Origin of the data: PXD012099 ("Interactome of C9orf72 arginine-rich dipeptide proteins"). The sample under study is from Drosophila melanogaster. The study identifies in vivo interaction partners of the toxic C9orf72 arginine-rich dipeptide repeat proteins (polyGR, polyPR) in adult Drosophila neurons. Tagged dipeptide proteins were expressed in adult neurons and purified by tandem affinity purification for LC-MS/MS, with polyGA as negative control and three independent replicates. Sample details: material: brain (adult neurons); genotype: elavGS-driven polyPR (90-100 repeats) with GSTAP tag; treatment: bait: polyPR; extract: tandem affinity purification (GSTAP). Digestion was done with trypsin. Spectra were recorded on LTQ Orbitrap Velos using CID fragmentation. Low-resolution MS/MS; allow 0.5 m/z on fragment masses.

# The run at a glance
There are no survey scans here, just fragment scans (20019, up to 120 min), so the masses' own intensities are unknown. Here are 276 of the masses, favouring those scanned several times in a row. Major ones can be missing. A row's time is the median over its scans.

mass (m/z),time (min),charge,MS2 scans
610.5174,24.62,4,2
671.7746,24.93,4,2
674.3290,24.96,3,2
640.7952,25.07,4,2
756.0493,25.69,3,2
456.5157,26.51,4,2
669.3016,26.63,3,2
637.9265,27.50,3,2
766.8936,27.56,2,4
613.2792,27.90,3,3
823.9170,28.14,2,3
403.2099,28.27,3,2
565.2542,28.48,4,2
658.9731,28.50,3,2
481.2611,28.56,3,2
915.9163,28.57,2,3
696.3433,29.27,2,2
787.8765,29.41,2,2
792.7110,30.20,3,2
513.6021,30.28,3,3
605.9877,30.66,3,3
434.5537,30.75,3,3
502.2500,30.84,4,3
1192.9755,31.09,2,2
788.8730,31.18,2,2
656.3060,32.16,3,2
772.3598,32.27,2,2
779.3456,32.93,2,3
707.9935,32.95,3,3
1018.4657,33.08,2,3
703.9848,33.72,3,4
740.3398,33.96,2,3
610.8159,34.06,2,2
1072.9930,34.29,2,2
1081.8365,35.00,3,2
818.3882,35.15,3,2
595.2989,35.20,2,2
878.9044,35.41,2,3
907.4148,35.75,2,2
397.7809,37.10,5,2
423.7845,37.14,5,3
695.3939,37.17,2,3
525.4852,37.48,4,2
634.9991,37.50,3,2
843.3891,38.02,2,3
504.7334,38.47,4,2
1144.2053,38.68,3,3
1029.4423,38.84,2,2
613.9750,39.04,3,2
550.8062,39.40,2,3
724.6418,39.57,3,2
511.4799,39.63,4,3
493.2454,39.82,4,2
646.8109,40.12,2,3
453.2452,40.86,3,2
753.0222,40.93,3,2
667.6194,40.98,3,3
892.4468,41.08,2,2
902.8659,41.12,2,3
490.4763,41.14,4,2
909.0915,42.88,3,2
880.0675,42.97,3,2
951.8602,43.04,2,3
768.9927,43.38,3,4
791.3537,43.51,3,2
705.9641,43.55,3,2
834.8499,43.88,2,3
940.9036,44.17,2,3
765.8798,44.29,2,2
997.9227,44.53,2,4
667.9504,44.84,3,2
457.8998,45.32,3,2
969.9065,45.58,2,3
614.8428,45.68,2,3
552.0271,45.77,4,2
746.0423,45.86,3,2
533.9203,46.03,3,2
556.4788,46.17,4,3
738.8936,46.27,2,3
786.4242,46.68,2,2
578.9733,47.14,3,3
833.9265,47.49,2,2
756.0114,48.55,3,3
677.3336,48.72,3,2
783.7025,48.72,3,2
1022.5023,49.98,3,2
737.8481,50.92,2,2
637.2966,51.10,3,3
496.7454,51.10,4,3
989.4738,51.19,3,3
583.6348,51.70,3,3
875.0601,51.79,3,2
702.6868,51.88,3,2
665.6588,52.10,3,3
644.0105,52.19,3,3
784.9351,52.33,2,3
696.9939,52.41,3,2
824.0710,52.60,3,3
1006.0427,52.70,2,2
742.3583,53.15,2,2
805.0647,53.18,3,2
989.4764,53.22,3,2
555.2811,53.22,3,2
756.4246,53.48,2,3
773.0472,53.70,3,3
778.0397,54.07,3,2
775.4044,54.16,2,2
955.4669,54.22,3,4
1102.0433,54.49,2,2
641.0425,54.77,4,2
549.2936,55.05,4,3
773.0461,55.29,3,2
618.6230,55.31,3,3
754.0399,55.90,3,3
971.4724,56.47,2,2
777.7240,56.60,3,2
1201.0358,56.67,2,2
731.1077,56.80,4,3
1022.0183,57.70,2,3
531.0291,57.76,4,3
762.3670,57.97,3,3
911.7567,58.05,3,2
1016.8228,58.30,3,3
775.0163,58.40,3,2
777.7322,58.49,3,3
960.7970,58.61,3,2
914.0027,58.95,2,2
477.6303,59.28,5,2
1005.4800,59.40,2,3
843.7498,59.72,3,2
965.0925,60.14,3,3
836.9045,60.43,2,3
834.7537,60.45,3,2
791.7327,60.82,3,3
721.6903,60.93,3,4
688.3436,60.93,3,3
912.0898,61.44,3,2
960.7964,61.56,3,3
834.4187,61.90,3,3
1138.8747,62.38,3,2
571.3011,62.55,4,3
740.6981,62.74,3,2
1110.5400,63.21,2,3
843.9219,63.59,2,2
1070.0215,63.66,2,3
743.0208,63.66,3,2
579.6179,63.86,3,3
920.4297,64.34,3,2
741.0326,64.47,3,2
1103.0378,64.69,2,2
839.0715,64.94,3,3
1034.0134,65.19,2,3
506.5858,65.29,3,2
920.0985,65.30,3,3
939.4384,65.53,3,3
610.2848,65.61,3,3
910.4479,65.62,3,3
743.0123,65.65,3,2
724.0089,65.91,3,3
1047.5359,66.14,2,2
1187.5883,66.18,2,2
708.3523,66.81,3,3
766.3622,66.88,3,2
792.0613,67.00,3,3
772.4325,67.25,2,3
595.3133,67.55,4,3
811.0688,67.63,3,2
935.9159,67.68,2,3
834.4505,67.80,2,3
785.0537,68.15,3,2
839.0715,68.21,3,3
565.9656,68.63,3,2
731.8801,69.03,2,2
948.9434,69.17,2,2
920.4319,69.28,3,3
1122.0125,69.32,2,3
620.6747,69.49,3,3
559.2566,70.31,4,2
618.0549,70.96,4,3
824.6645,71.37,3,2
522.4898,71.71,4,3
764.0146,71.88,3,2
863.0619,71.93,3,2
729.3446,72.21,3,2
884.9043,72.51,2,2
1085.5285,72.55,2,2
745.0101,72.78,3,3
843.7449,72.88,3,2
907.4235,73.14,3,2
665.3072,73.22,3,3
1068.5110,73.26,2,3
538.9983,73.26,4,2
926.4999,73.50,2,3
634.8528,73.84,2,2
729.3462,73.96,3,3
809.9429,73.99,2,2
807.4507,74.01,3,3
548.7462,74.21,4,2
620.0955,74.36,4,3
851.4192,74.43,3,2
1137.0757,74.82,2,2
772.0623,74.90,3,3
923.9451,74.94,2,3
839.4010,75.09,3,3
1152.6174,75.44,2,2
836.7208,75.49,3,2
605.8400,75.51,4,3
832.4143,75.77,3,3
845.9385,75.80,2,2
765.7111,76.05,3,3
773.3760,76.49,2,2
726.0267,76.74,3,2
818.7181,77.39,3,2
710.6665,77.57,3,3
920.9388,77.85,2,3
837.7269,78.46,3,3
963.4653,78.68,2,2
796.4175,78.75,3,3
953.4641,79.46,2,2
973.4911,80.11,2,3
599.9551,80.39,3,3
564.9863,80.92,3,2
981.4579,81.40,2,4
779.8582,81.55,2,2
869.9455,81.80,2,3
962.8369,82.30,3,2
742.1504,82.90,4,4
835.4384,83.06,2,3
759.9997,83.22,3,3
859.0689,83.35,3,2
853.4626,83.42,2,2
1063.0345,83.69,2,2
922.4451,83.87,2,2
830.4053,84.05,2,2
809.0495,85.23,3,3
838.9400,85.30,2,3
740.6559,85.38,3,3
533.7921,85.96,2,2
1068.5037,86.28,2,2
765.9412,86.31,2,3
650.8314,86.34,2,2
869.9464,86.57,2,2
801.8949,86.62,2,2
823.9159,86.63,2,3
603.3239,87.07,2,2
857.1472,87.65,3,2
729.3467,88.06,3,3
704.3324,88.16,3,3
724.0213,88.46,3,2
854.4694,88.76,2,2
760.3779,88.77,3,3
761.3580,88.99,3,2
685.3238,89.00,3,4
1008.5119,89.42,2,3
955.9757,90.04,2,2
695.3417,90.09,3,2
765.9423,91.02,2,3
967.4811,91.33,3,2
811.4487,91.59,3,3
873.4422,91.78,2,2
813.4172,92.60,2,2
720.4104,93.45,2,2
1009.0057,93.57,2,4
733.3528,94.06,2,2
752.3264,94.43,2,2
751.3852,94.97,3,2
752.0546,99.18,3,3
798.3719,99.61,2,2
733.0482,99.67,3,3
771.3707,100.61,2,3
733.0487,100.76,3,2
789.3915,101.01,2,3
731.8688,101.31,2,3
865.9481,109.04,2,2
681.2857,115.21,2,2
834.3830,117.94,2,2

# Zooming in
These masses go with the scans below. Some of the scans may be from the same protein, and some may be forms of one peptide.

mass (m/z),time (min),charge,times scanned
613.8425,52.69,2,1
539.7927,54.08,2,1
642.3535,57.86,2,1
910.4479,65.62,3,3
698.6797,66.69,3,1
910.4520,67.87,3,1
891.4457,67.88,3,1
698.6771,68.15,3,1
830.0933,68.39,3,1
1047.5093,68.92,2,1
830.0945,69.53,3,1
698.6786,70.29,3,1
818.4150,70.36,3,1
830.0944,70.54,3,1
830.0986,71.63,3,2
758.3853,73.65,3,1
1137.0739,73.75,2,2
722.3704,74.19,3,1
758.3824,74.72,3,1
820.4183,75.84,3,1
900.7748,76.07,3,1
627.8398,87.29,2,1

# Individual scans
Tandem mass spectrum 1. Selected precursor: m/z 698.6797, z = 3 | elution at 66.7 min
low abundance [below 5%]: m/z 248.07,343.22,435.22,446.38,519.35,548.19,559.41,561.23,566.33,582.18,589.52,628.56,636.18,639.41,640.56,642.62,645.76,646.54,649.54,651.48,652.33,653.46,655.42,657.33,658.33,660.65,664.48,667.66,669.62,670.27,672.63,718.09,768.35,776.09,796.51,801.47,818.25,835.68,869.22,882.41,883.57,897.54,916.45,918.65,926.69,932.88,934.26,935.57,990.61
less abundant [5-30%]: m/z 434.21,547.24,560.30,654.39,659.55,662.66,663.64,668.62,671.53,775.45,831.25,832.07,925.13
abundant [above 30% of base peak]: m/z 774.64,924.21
Ranked matches:
  SC[+57.0215]WIPDEKE[+57.0215]GYLLGEIK (speculative)
  SC[+57.0215]WIPDE[+57.0215]KEGYLLGEIK (speculative)
  SC[+57.0215]WIPD[+57.0215]EKEGYLLGEIK (speculative)
  SC[+57.0215]WIPDEK[+57.0215]EGYLLGEIK (speculative)
Localization is not certain.
From: Myosin heavy chain, muscle (Mhc, P05661), if the peptide is right
Annotation (top candidate): 446.38 is y4; 559.41 is y5; 835.68 is y7; 668.62 is y11++; 774.64 is y13++; 831.25 is y14++; 924.21 is y15++; 248.07 is b2; 434.21 is b3; 547.24 is b4; 435.22 is b3 isotope; 548.19 is b4 isotope

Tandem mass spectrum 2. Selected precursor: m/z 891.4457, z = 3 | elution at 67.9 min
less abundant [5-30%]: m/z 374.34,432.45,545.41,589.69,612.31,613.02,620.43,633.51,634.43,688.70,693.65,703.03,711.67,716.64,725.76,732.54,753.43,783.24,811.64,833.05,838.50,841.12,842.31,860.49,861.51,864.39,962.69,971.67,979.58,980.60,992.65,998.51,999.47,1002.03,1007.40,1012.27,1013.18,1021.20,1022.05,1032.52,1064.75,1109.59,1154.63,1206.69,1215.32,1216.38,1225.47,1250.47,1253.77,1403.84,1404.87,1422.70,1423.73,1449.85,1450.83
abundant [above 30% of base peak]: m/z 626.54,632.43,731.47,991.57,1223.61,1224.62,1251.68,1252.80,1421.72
Ranked matches:
  PKPVANQEDEDPTPYLFVSLEQR (firm)
From: Myosin heavy chain, muscle (Mhc, P05661)
Annotation: 545.41 is y4; 632.43 is y5; 731.47 is y6; 991.57 is y8; 1154.63 is y9; 1251.68 is y10; 626.54 is y10++; 1449.85 is y12; 725.76 is y12++; 783.24 is y13++; 864.39 is b8; 979.58 is b9; 1223.61 is b11; 612.31 is b11++; 1421.72 is b13; 711.67 is b13++; 971.67 is b17++; 1021.20 is b18++; 1064.75 is b19++; 860.49 is y7-H2O; 861.51 is y7-NH3; 716.64 is y12-H2O++; 1215.32 is y21-H2O++; 962.69 is b17-H2O++; 1012.27 is b18-H2O++; 633.51 is y5 isotope; 732.54 is y6 isotope; 992.65 is y8 isotope; 1224.62 is b11 isotope; 1252.80 is y10 isotope; 1422.70 is b13 isotope; 1450.83 is y12 isotope

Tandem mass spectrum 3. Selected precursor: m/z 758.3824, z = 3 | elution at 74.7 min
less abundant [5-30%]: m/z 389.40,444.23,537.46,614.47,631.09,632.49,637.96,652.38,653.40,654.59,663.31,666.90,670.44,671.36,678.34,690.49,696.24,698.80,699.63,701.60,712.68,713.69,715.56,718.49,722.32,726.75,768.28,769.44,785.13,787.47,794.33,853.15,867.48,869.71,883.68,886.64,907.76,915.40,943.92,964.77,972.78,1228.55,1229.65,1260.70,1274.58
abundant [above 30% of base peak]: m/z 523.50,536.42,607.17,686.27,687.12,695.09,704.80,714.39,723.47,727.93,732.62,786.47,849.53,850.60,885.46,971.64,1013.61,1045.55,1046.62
Ranked matches:
  [+57.0215]-GSLEDQVVQTNPVLEAFGNAK (speculative)
  GSLE[+57.0215]DQVVQTNPVLEAFGNAK (speculative)
  GSLED[+57.0215]QVVQTNPVLEAFGNAK (speculative)
Localization is not certain.
From: Myosin heavy chain, muscle (Mhc, P05661), if the peptide is right
Annotation (top candidate): 389.40 is y4; 536.42 is y5; 607.17 is y6; 849.53 is y8; 1045.55 is y10; 523.50 is y10++; 1260.70 is y12; 631.09 is y12++; 695.09 is y13++; 794.33 is y15++; 915.40 is y17++; 444.23 is b4; 786.47 is b7; 885.46 is b8; 1013.61 is b9; 1228.55 is b11; 663.31 is b12++; 869.71 is b16++; 971.64 is b18++; 718.49 is y7-H2O; 670.44 is b6-NH3; 867.48 is b8-H2O; 537.46 is y5 isotope; 787.47 is b7 isotope; 850.60 is y8 isotope; 886.64 is b8 isotope; 1046.62 is y10 isotope; 1229.65 is b11 isotope

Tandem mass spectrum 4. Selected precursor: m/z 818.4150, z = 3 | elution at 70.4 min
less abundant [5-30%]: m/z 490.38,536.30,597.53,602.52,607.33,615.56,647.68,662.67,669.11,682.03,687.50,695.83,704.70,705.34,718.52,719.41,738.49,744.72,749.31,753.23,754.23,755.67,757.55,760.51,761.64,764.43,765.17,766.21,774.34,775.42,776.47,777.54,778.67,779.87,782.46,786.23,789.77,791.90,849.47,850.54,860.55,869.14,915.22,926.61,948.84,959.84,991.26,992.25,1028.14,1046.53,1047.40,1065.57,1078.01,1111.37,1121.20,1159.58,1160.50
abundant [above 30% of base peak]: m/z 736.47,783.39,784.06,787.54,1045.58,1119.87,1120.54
Ranked matches: unidentified

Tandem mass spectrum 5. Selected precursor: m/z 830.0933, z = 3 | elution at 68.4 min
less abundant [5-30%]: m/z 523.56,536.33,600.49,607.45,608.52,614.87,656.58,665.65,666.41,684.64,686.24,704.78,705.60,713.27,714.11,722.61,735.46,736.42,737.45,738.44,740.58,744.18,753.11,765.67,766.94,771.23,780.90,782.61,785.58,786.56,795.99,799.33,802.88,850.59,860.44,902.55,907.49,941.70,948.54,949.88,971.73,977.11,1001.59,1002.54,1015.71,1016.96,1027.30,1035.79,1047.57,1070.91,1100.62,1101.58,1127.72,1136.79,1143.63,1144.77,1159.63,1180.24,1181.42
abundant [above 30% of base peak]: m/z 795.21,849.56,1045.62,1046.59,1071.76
Ranked matches:
  SKGSLED[+57.0215]QVVQTNPVLEAFGNAK (speculative)
  SKGSLE[+57.0215]DQVVQTNPVLEAFGNAK (speculative)
  [+57.0215]-SKGSLEDQVVQTNPVLEAFGNAK (speculative)
Localization is not certain.
From: Myosin heavy chain, muscle (Mhc, P05661), if the peptide is right
Annotation (top candidate): 536.33 is y5; 607.45 is y6; 736.42 is y7; 849.56 is y8; 948.54 is y9; 1045.62 is y10; 1159.63 is y11; 902.55 is b8; 1001.59 is b9; 1100.62 is b10; 614.87 is b11++; 665.65 is b12++; 722.61 is b13++; 771.23 is b14++; 941.70 is b17++; 977.11 is b18++; 608.52 is y6 isotope; 737.45 is y7 isotope; 850.59 is y8 isotope; 1002.54 is b9 isotope; 1046.59 is y10 isotope; 1101.58 is b10 isotope

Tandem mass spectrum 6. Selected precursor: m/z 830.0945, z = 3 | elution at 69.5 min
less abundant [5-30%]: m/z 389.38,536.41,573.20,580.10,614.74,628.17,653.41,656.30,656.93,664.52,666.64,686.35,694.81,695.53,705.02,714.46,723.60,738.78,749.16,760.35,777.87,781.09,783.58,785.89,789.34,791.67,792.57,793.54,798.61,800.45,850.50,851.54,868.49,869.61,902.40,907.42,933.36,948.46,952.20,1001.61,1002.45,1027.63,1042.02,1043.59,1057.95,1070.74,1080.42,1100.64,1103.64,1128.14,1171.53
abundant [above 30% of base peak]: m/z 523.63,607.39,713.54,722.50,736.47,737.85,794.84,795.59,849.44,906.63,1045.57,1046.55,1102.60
Ranked matches:
  SKGSLED[+57.0215]QVVQTNPVLEAFGNAK (speculative)
  SKGSLE[+57.0215]DQVVQTNPVLEAFGNAK (speculative)
  [+57.0215]-SKGSLEDQVVQTNPVLEAFGNAK (speculative)
Localization is not certain.
From: Myosin heavy chain, muscle (Mhc, P05661), if the peptide is right
Annotation (top candidate): 389.38 is y4; 536.41 is y5; 607.39 is y6; 736.47 is y7; 849.44 is y8; 948.46 is y9; 1045.57 is y10; 523.63 is y10++; 902.40 is b8; 1001.61 is b9; 1100.64 is b10; 722.50 is b13++; 1027.63 is y10-H2O; 713.54 is b13-H2O++; 850.50 is y8 isotope; 1002.45 is b9 isotope; 1046.55 is y10 isotope

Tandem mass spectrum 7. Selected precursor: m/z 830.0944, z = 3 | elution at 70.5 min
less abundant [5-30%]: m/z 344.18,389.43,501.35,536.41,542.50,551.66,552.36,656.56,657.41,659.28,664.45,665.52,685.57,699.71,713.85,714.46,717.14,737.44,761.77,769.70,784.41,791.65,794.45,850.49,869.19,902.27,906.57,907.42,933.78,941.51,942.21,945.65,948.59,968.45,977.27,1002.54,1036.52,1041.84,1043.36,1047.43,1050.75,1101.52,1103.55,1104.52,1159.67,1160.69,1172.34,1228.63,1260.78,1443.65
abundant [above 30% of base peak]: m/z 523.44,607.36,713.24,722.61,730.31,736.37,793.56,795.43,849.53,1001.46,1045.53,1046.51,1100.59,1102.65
Ranked matches:
  [+57.0215]-SKGSLEDQVVQTNPVLEAFGNAK (speculative)
  SKGSLE[+57.0215]DQVVQTNPVLEAFGNAK (speculative)
  SK[+57.0215]GSLEDQVVQTNPVLEAFGNAK (speculative)
  SKGSLED[+57.0215]QVVQTNPVLEAFGNAK (speculative)
Localization is not certain.
From: Myosin heavy chain, muscle (Mhc, P05661), if the peptide is right
Annotation (top candidate): 536.41 is y5; 607.36 is y6; 736.37 is y7; 849.53 is y8; 948.59 is y9; 1045.53 is y10; 523.44 is y10++; 1159.67 is y11; 1260.78 is y12; 1036.52 is y19++; 659.28 is b6; 1001.46 is b9; 501.35 is b9++; 1100.59 is b10; 1228.63 is b11; 665.52 is b12++; 1443.65 is b13; 722.61 is b13++; 941.51 is b17++; 977.27 is b18++; 1050.75 is b19++; 656.56 is b12-H2O++; 737.44 is y7 isotope; 850.49 is y8 isotope; 1002.54 is b9 isotope; 1046.51 is y10 isotope; 1101.52 is b10 isotope; 1160.69 is y11 isotope

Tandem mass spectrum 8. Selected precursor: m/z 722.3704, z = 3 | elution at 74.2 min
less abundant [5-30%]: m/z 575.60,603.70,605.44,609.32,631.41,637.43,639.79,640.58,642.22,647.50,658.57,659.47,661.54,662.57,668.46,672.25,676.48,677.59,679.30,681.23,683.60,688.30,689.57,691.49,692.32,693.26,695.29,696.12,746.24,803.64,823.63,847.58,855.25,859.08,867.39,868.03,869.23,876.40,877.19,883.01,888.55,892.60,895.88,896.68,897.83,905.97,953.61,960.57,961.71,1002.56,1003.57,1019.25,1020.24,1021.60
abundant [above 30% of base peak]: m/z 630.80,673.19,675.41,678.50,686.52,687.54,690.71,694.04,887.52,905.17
Ranked matches:
  KSC[+57.0215]WIPDEKEGYLLGEIK (firm)
From: Myosin heavy chain, muscle (Mhc, P05661)
Annotation: 892.60 is y8; 1021.60 is y9; 575.60 is y10++; 1019.25 is y17++; 675.41 is b5; 887.52 is b7; 637.43 is b10++; 953.61 is b16++; 676.48 is b5 isotope; 888.55 is b7 isotope

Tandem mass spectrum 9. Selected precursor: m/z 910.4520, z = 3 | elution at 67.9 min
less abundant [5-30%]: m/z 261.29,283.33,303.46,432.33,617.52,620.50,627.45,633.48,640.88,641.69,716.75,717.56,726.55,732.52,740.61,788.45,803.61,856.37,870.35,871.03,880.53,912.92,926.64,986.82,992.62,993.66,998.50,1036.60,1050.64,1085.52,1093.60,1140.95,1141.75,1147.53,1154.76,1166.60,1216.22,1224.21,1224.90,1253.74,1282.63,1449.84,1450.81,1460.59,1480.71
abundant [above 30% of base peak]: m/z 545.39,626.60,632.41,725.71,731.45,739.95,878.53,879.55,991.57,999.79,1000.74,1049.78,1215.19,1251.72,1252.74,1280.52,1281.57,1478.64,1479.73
Ranked matches: unknown

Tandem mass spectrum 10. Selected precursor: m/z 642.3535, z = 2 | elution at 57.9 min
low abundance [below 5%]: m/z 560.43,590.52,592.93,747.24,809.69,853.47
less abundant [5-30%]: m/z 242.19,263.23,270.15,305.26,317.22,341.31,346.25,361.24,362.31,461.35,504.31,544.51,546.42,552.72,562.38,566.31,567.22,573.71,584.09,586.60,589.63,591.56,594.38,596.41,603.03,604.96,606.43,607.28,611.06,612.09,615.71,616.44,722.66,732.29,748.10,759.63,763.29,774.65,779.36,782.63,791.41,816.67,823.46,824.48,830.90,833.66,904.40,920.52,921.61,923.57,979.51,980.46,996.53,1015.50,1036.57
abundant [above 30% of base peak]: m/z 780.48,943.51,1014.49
Ranked matches:
  [+57.0215]-VIAYFATVGASK (tentative)
From: Myosin heavy chain, muscle (Mhc, P05661), if the peptide is right
Annotation: 305.26 is y3; 362.31 is y4; 461.35 is y5; 562.38 is y6; 317.22 is y7++; 780.48 is y8; 943.51 is y9; 1014.49 is y10; 270.15 is b2; 341.31 is b3; 504.31 is b4; 823.46 is b7; 979.51 is b9; 616.44 is y7-NH3; 996.53 is y10-H2O; 242.19 is a2; 980.46 is b9 isotope; 1015.50 is y10 isotope

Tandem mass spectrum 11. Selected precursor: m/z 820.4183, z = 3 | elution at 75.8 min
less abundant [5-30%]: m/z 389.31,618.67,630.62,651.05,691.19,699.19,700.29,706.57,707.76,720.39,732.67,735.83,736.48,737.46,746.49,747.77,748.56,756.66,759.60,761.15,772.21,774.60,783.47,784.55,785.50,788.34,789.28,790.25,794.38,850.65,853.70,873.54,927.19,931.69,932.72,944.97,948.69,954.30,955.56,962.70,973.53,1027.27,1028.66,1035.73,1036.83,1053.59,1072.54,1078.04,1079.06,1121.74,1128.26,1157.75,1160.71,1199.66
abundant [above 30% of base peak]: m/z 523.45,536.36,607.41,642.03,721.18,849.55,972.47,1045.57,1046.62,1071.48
Ranked matches:
  [+27.9949]-SKGSLEDQVVQTNPVLEAFGNAK (fair)
From: Myosin heavy chain, muscle (Mhc, P05661), if the peptide is right
Annotation: 389.31 is y4; 536.36 is y5; 607.41 is y6; 736.48 is y7; 849.55 is y8; 948.69 is y9; 1045.57 is y10; 523.45 is y10++; 794.38 is y15++; 1036.83 is y19++; 873.54 is b8; 972.47 is b9; 1071.48 is b10; 1199.66 is b11; 651.05 is b12++; 756.66 is b14++; 927.19 is b17++; 962.70 is b18++; 1121.74 is b21++; 1053.59 is b10-H2O; 642.03 is b12-H2O++; 737.46 is y7 isotope; 850.65 is y8 isotope; 973.53 is b9 isotope; 1046.62 is y10 isotope; 1072.54 is b10 isotope

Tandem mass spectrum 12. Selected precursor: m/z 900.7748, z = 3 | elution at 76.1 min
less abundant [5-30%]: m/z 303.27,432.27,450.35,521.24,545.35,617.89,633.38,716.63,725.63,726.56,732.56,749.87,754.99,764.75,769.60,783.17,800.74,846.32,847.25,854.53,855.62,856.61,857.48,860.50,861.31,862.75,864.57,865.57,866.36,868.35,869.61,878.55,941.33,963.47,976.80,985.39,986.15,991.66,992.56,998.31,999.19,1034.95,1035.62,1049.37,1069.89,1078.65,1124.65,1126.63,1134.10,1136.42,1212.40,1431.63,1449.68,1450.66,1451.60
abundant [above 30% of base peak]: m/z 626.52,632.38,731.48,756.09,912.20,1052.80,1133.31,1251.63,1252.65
Compared with scan 2, the neutral mass is about 27.99 Da heavier. The peaks in common include scan 2's y4, y5, y6, y8 and y13++. Moved by the same mass, divided by the ion's charge: that scan's b11++ to 626.52, b13 to 1449.68, b17++ to 985.39, b18++ to 1034.95, b19++ to 1078.65.
Ranked matches:
  [+27.9949]-PKPVANQEDEDPTPYLFVSLEQR (fair)
From: Myosin heavy chain, muscle (Mhc, P05661), if the peptide is right
Annotation: 303.27 is y2; 432.27 is y3; 545.35 is y4; 632.38 is y5; 731.48 is y6; 878.55 is y7; 991.66 is y8; 783.17 is y13++; 450.35 is b4; 521.24 is b5; 1136.42 is b10; 626.52 is b11++; 1449.68 is b13; 855.62 is b15++; 912.20 is b16++; 985.39 is b17++; 1034.95 is b18++; 1078.65 is b19++; 860.50 is y7-H2O; 1431.63 is b13-H2O; 716.63 is y12-H2O++ or b13-H2O++; 725.63 is y12++ or b13++; 1251.63 is b11 or y10; 633.38 is y5 isotope; 732.56 is y6 isotope; 992.56 is y8 isotope; 1450.66 is b13 isotope

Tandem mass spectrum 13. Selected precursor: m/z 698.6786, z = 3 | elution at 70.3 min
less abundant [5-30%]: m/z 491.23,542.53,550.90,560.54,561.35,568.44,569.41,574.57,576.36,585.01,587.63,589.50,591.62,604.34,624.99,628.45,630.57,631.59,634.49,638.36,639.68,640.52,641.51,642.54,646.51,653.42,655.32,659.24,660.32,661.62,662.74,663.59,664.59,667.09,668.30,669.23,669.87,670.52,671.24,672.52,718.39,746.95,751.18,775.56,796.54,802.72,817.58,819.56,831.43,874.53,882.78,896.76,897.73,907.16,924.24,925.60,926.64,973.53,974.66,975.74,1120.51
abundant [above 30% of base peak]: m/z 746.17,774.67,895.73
Ranked matches:
  [+57.0215]-SC[+57.0215]WIPDEKEGYLLGEIK (fair)
From: Myosin heavy chain, muscle (Mhc, P05661), if the peptide is right
Annotation: 672.52 is y6; 746.17 is y13++; 802.72 is y14++; 895.73 is y15++; 491.23 is b3; 604.34 is b4; 630.57 is b10++; 974.66 is b16++; 542.53 is y5-NH3; 817.58 is y7-H2O

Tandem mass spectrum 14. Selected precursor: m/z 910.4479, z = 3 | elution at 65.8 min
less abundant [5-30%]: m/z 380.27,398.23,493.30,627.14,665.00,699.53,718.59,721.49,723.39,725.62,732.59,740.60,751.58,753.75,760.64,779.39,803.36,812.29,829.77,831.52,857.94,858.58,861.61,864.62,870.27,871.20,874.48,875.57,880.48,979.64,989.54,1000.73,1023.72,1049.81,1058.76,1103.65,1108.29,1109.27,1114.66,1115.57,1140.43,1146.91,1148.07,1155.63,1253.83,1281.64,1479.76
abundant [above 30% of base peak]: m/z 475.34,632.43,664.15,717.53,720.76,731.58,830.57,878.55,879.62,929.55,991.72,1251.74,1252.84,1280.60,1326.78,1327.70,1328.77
Ranked matches:
  PKPVANQEDED[+57.0215]PTPYLFVSLEQR (tentative)
  PKPVANQEDE[+57.0215]DPTPYLFVSLEQR (speculative)
  PKPVANQED[+57.0215]EDPTPYLFVSLEQR (speculative)
  PKPVANQE[+57.0215]DEDPTPYLFVSLEQR (speculative)
Localization is not certain.
From: Myosin heavy chain, muscle (Mhc, P05661)
Annotation (top candidate): 632.43 is y5; 731.58 is y6; 878.55 is y7; 991.72 is y8; 1251.74 is y10; 725.62 is y12++; 493.30 is b5; 864.62 is b8; 979.64 is b9; 1280.60 is b11; 870.27 is b15++; 1049.81 is b18++; 475.34 is b5-H2O; 717.53 is b7-H2O; 779.39 is b14-H2O++; 732.59 is y6 isotope; 879.62 is y7 isotope; 1281.64 is b11 isotope

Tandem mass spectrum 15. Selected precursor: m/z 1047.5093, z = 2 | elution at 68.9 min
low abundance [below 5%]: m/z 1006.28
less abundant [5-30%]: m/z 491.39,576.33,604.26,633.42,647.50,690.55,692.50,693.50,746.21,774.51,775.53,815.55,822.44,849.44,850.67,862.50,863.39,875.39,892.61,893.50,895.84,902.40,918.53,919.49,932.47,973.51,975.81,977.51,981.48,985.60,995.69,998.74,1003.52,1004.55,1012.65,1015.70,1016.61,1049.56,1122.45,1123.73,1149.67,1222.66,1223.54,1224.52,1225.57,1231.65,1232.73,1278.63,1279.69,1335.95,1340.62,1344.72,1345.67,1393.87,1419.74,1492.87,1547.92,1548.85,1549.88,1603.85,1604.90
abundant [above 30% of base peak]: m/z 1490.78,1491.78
Ranked matches:
  [+57.0215]-SC[+57.0215]WIPDEKEGYLLGEIK (good)
From: Myosin heavy chain, muscle (Mhc, P05661)
Annotation: 892.61 is y8; 1149.67 is y10; 1278.63 is y11; 1393.87 is y12; 1490.78 is y13; 746.21 is y13++; 1603.85 is y14; 895.84 is y15++; 491.39 is b3; 604.26 is b4; 1003.52 is y9-H2O; 576.33 is a4; 1279.69 is y11 isotope; 1491.78 is y13 isotope; 1604.90 is y14 isotope

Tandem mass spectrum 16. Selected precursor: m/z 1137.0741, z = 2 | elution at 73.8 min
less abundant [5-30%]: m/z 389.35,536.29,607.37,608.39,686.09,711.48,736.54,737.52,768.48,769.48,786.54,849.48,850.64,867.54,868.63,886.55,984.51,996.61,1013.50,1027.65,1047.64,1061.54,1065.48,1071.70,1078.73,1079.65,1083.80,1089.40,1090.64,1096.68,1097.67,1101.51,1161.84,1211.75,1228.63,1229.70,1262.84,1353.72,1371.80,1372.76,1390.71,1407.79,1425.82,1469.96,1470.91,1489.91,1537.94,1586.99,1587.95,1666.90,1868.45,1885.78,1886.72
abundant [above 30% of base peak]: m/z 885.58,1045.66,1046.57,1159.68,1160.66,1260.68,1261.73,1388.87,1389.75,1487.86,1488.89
Ranked matches:
  GSLED[+57.0215]QVVQTNPVLEAFGNAK (tentative)
  GSLE[+57.0215]DQVVQTNPVLEAFGNAK (speculative)
Localization is not certain.
From: Myosin heavy chain, muscle (Mhc, P05661), if the peptide is right
Annotation (top candidate): 389.35 is y4; 536.29 is y5; 607.37 is y6; 736.54 is y7; 849.48 is y8; 1045.66 is y10; 1159.68 is y11; 1260.68 is y12; 1388.87 is y13; 1487.86 is y14; 1586.99 is y15; 1065.48 is y19++; 786.54 is b7; 885.58 is b8; 1013.50 is b9; 1228.63 is b11; 1537.94 is b14; 1666.90 is b15; 1027.65 is y10-H2O; 1371.80 is y13-NH3; 686.09 is y13-H2O++; 1470.91 is y14-NH3; 768.48 is b7-H2O; 867.54 is b8-H2O; 996.61 is b9-NH3; 1096.68 is b10-H2O; 1407.79 is b13-NH3; 737.52 is y7 isotope; 850.64 is y8 isotope; 868.63 is b8-H2O isotope; 886.55 is b8 isotope; 1046.57 is y10 isotope; 1097.67 is b10-H2O isotope; 1160.66 is y11 isotope; 1229.70 is b11 isotope; 1261.73 is y12 isotope; 1372.76 is y13-NH3 isotope; 1389.75 is y13 isotope; 1488.89 is y14 isotope; 1587.95 is y15 isotope

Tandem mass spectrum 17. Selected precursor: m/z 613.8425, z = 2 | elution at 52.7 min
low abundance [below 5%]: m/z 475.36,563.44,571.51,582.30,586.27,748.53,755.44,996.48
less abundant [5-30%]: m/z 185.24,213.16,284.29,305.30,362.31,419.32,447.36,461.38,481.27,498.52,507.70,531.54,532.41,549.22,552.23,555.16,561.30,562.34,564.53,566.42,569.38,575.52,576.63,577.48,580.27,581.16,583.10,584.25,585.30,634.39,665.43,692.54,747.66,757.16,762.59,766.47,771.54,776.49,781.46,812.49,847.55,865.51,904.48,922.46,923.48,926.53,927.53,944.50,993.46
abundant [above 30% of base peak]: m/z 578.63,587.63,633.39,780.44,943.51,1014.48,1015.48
Ranked matches:
  VIAYFATVGASK (firm)
From: Myosin heavy chain, muscle (Mhc, P05661)
Annotation: 305.30 is y3; 362.31 is y4; 461.38 is y5; 562.34 is y6; 633.39 is y7; 780.44 is y8; 943.51 is y9; 1014.48 is y10; 564.53 is y11++; 213.16 is b2; 284.29 is b3; 447.36 is b4; 665.43 is b6; 766.47 is b7; 865.51 is b8; 922.46 is b9; 993.46 is b10; 926.53 is y9-NH3; 996.48 is y10-H2O; 847.55 is b8-H2O; 904.48 is b9-H2O; 185.24 is a2; 419.32 is a4; 566.42 is a5; 563.44 is y6 isotope; 634.39 is y7 isotope; 781.46 is y8 isotope; 923.48 is b9 isotope; 927.53 is y9-NH3 isotope; 944.50 is y9 isotope; 1015.48 is y10 isotope

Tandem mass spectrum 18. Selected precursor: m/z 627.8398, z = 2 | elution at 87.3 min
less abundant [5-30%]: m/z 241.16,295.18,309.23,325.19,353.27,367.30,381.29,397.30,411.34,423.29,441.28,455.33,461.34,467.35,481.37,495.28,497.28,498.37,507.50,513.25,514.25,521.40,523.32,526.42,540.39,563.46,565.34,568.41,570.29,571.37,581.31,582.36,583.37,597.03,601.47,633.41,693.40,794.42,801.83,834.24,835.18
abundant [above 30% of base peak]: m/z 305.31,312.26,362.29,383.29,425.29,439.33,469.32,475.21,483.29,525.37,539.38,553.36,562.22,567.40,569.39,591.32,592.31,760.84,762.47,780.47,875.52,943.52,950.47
Against scan 17, the neutral mass is about 27.99 Da heavier. The peaks in common include scan 17's y3, y4, y5, y6, y7, y8 and y9. Moved by the same mass: that scan's b2 to 241.16, b3 to 312.26, b4 to 475.21, b6 to 693.40, b7 to 794.42.
Ranked matches:
  [+27.9949]-VIAYFATVGASK (good)
From: Myosin heavy chain, muscle (Mhc, P05661)
Annotation: 305.31 is y3; 362.29 is y4; 461.34 is y5; 562.22 is y6; 633.41 is y7; 780.47 is y8; 943.52 is y9; 241.16 is b2; 312.26 is b3; 475.21 is b4; 693.40 is b6; 794.42 is b7; 950.47 is b9; 875.52 is b8-H2O

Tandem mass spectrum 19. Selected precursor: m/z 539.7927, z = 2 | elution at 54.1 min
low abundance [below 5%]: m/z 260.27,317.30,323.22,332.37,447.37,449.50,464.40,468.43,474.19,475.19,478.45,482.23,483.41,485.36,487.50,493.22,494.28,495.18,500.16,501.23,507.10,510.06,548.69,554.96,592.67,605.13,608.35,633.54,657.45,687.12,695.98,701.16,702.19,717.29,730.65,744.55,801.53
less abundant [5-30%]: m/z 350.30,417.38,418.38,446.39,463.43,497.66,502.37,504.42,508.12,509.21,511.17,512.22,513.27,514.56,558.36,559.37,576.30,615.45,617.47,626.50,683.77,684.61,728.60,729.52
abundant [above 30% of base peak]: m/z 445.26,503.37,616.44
Ranked matches:
  EGYLLGE[+57.0215]IK (fair)
From: Myosin heavy chain, muscle (Mhc, P05661), if the peptide is right
Annotation: 260.27 is y2; 446.39 is y3; 503.37 is y4; 616.44 is y5; 729.52 is y6; 350.30 is b3; 576.30 is b5; 485.36 is y4-H2O; 445.26 is b4-H2O; 558.36 is b5-H2O; 615.45 is b6-H2O; 801.53 is b7-H2O; 447.37 is y3 isotope; 504.42 is y4 isotope; 559.37 is b5-H2O isotope; 617.47 is y5 isotope; 730.65 is y6 isotope

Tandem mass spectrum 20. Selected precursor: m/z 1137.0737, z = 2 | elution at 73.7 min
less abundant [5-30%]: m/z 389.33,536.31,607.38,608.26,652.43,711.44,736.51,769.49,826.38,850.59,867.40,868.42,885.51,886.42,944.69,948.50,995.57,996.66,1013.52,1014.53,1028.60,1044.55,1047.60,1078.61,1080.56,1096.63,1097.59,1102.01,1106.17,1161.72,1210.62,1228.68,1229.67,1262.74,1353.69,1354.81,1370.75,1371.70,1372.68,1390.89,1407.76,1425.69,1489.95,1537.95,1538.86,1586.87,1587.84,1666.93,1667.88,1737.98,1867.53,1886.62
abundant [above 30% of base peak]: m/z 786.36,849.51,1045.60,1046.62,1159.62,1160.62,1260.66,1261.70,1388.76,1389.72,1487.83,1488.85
Ranked matches:
  GSLED[+57.0215]QVVQTNPVLEAFGNAK (speculative)
  GSLE[+57.0215]DQVVQTNPVLEAFGNAK (speculative)
Localization is not certain.
From: Myosin heavy chain, muscle (Mhc, P05661), if the peptide is right
Annotation (top candidate): 389.33 is y4; 536.31 is y5; 607.38 is y6; 736.51 is y7; 849.51 is y8; 948.50 is y9; 1045.60 is y10; 1159.62 is y11; 1260.66 is y12; 1388.76 is y13; 1487.83 is y14; 1586.87 is y15; 786.36 is b7; 885.51 is b8; 1013.52 is b9; 1228.68 is b11; 1537.95 is b14; 1666.93 is b15; 1737.98 is b16; 1028.60 is y10-NH3; 1370.75 is y13-H2O; 1371.70 is y13-NH3; 867.40 is b8-H2O; 995.57 is b9-H2O; 1096.63 is b10-H2O; 1210.62 is b11-H2O; 1407.76 is b13-NH3; 850.59 is y8 isotope; 886.42 is b8 isotope; 1046.62 is y10 isotope; 1160.62 is y11 isotope; 1261.70 is y12 isotope; 1389.72 is y13 isotope; 1538.86 is b14 isotope; 1587.84 is y15 isotope; 1667.88 is b15 isotope

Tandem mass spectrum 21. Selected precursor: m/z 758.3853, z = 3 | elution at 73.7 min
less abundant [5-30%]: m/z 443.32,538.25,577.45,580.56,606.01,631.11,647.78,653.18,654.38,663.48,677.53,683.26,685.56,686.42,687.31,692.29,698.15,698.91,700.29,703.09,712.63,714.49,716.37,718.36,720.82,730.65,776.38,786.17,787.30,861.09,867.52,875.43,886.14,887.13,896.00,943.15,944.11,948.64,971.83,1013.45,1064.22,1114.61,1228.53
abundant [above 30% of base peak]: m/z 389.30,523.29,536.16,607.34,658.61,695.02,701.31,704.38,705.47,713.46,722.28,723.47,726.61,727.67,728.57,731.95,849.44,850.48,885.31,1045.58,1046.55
Ranked matches:
  [+57.0215]-GSLEDQVVQTNPVLEAFGNAK (speculative)
  GSLED[+57.0215]QVVQTNPVLEAFGNAK (speculative)
  GSLE[+57.0215]DQVVQTNPVLEAFGNAK (speculative)
Localization is not certain.
From: Myosin heavy chain, muscle (Mhc, P05661), if the peptide is right
Annotation (top candidate): 389.30 is y4; 536.16 is y5; 607.34 is y6; 849.44 is y8; 948.64 is y9; 1045.58 is y10; 523.29 is y10++; 580.56 is y11++; 631.11 is y12++; 695.02 is y13++; 687.31 is b6; 885.31 is b8; 1013.45 is b9; 1114.61 is b10; 1228.53 is b11; 663.48 is b12++; 943.15 is b17++; 1064.22 is b20++; 718.36 is y7-H2O; 867.52 is b8-H2O; 606.01 is b11-H2O++; 654.38 is b12-H2O++; 850.48 is y8 isotope; 886.14 is b8 isotope; 1046.55 is y10 isotope

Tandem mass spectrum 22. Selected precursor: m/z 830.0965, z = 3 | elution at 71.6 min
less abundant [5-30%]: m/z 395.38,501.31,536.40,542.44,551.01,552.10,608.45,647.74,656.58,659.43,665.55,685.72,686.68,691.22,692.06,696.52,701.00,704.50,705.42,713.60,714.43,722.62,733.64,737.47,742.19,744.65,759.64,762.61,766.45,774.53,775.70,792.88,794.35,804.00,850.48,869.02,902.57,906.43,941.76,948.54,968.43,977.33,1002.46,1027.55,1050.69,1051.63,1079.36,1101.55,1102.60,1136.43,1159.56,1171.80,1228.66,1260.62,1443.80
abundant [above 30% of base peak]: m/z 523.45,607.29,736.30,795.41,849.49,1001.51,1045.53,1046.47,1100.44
Ranked matches:
  SKGSLE[+57.0215]DQVVQTNPVLEAFGNAK (speculative)
  [+57.0215]-SKGSLEDQVVQTNPVLEAFGNAK (speculative)
  SKGSLED[+57.0215]QVVQTNPVLEAFGNAK (speculative)
  SK[+57.0215]GSLEDQVVQTNPVLEAFGNAK (speculative)
Localization is not certain.
From: Myosin heavy chain, muscle (Mhc, P05661), if the peptide is right
Annotation (top candidate): 536.40 is y5; 607.29 is y6; 736.30 is y7; 849.49 is y8; 948.54 is y9; 1045.53 is y10; 523.45 is y10++; 1159.56 is y11; 1260.62 is y12; 744.65 is y14++; 659.43 is b6; 1001.51 is b9; 501.31 is b9++; 1100.44 is b10; 551.01 is b10++; 1228.66 is b11; 665.55 is b12++; 1443.80 is b13; 722.62 is b13++; 941.76 is b17++; 1050.69 is b19++; 1171.80 is b22++; 1027.55 is y10-H2O; 608.45 is y6 isotope; 737.47 is y7 isotope; 850.48 is y8 isotope; 1002.46 is b9 isotope; 1046.47 is y10 isotope; 1101.55 is b10 isotope

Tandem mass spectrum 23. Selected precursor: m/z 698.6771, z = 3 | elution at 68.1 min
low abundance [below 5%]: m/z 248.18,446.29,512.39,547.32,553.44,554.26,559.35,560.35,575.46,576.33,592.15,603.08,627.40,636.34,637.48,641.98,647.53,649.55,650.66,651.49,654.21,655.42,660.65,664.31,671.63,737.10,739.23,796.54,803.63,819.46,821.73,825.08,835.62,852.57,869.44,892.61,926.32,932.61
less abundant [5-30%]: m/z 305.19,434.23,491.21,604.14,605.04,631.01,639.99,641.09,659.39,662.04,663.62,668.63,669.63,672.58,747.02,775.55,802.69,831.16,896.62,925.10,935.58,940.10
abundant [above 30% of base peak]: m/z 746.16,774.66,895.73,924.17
Ranked matches:
  [+57.0215]-SC[+57.0215]WIPDEKEGYLLGEIK (speculative)
  SC[+57.0215]WIPD[+57.0215]EKEGYLLGEIK (speculative)
  SC[+57.0215]WIPDE[+57.0215]KEGYLLGEIK (speculative)
  SC[+57.0215]WIPDEKE[+57.0215]GYLLGEIK (speculative)
Localization is not certain.
From: Myosin heavy chain, muscle (Mhc, P05661), if the peptide is right
Annotation (top candidate): 446.29 is y4; 559.35 is y5; 672.58 is y6; 835.62 is y7; 892.61 is y8; 575.46 is y10++; 639.99 is y11++; 746.16 is y13++; 802.69 is y14++; 895.73 is y15++; 305.19 is b2; 491.21 is b3; 604.14 is b4; 605.04 is b4 isotope

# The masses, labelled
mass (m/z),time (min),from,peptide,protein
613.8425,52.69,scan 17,VIAYFATVGASK,Mhc
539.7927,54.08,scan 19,EGYLLGE[+57.0215]IK (uncertain),"Mhc, if the peptide is right"
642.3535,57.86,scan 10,[+57.0215]-VIAYFATVGASK (uncertain),"Mhc, if the peptide is right"
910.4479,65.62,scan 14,PKPVANQEDED[+57.0215]PTPYLFVSLEQR (site uncertain),Mhc
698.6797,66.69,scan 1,SC[+57.0215]WIPDEKE[+57.0215]GYLLGEIK (only a guess),"Mhc, if the peptide is right"
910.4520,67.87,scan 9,unknown,-
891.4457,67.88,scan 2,PKPVANQEDEDPTPYLFVSLEQR,Mhc
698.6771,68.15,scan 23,[+57.0215]-SC[+57.0215]WIPDEKEGYLLGEIK (only a guess),"Mhc, if the peptide is right"
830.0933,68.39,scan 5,SKGSLED[+57.0215]QVVQTNPVLEAFGNAK (only a guess),"Mhc, if the peptide is right"
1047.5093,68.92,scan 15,[+57.0215]-SC[+57.0215]WIPDEKEGYLLGEIK,Mhc
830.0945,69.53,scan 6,SKGSLED[+57.0215]QVVQTNPVLEAFGNAK (only a guess),"Mhc, if the peptide is right"
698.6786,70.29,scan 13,[+57.0215]-SC[+57.0215]WIPDEKEGYLLGEIK (uncertain),"Mhc, if the peptide is right"
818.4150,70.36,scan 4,unknown,-
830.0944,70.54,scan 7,[+57.0215]-SKGSLEDQVVQTNPVLEAFGNAK (only a guess),"Mhc, if the peptide is right"
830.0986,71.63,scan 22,SKGSLE[+57.0215]DQVVQTNPVLEAFGNAK (only a guess),"Mhc, if the peptide is right"
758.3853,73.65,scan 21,[+57.0215]-GSLEDQVVQTNPVLEAFGNAK (only a guess),"Mhc, if the peptide is right"
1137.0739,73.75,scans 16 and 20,GSLED[+57.0215]QVVQTNPVLEAFGNAK (only a guess),"Mhc, if the peptide is right"
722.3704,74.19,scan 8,KSC[+57.0215]WIPDEKEGYLLGEIK,Mhc
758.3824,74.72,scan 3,[+57.0215]-GSLEDQVVQTNPVLEAFGNAK (only a guess),"Mhc, if the peptide is right"
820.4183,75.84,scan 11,[+27.9949]-SKGSLEDQVVQTNPVLEAFGNAK (uncertain),"Mhc, if the peptide is right"
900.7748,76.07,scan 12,[+27.9949]-PKPVANQEDEDPTPYLFVSLEQR (uncertain),"Mhc, if the peptide is right"
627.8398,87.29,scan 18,[+27.9949]-VIAYFATVGASK,Mhc

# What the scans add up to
- Scans 2, 8, 14, 15, 17 and 18: 4 peptides of Myosin heavy chain, muscle (Mhc, P05661). These scans cover residues 2-24, 36-53 and 192-203 of its 1962 residues. Scans 1, 3, 5, 6, 7, 10, 11, 12, 13, 16, 19, 20, 21, 22 and 23 may belong here too.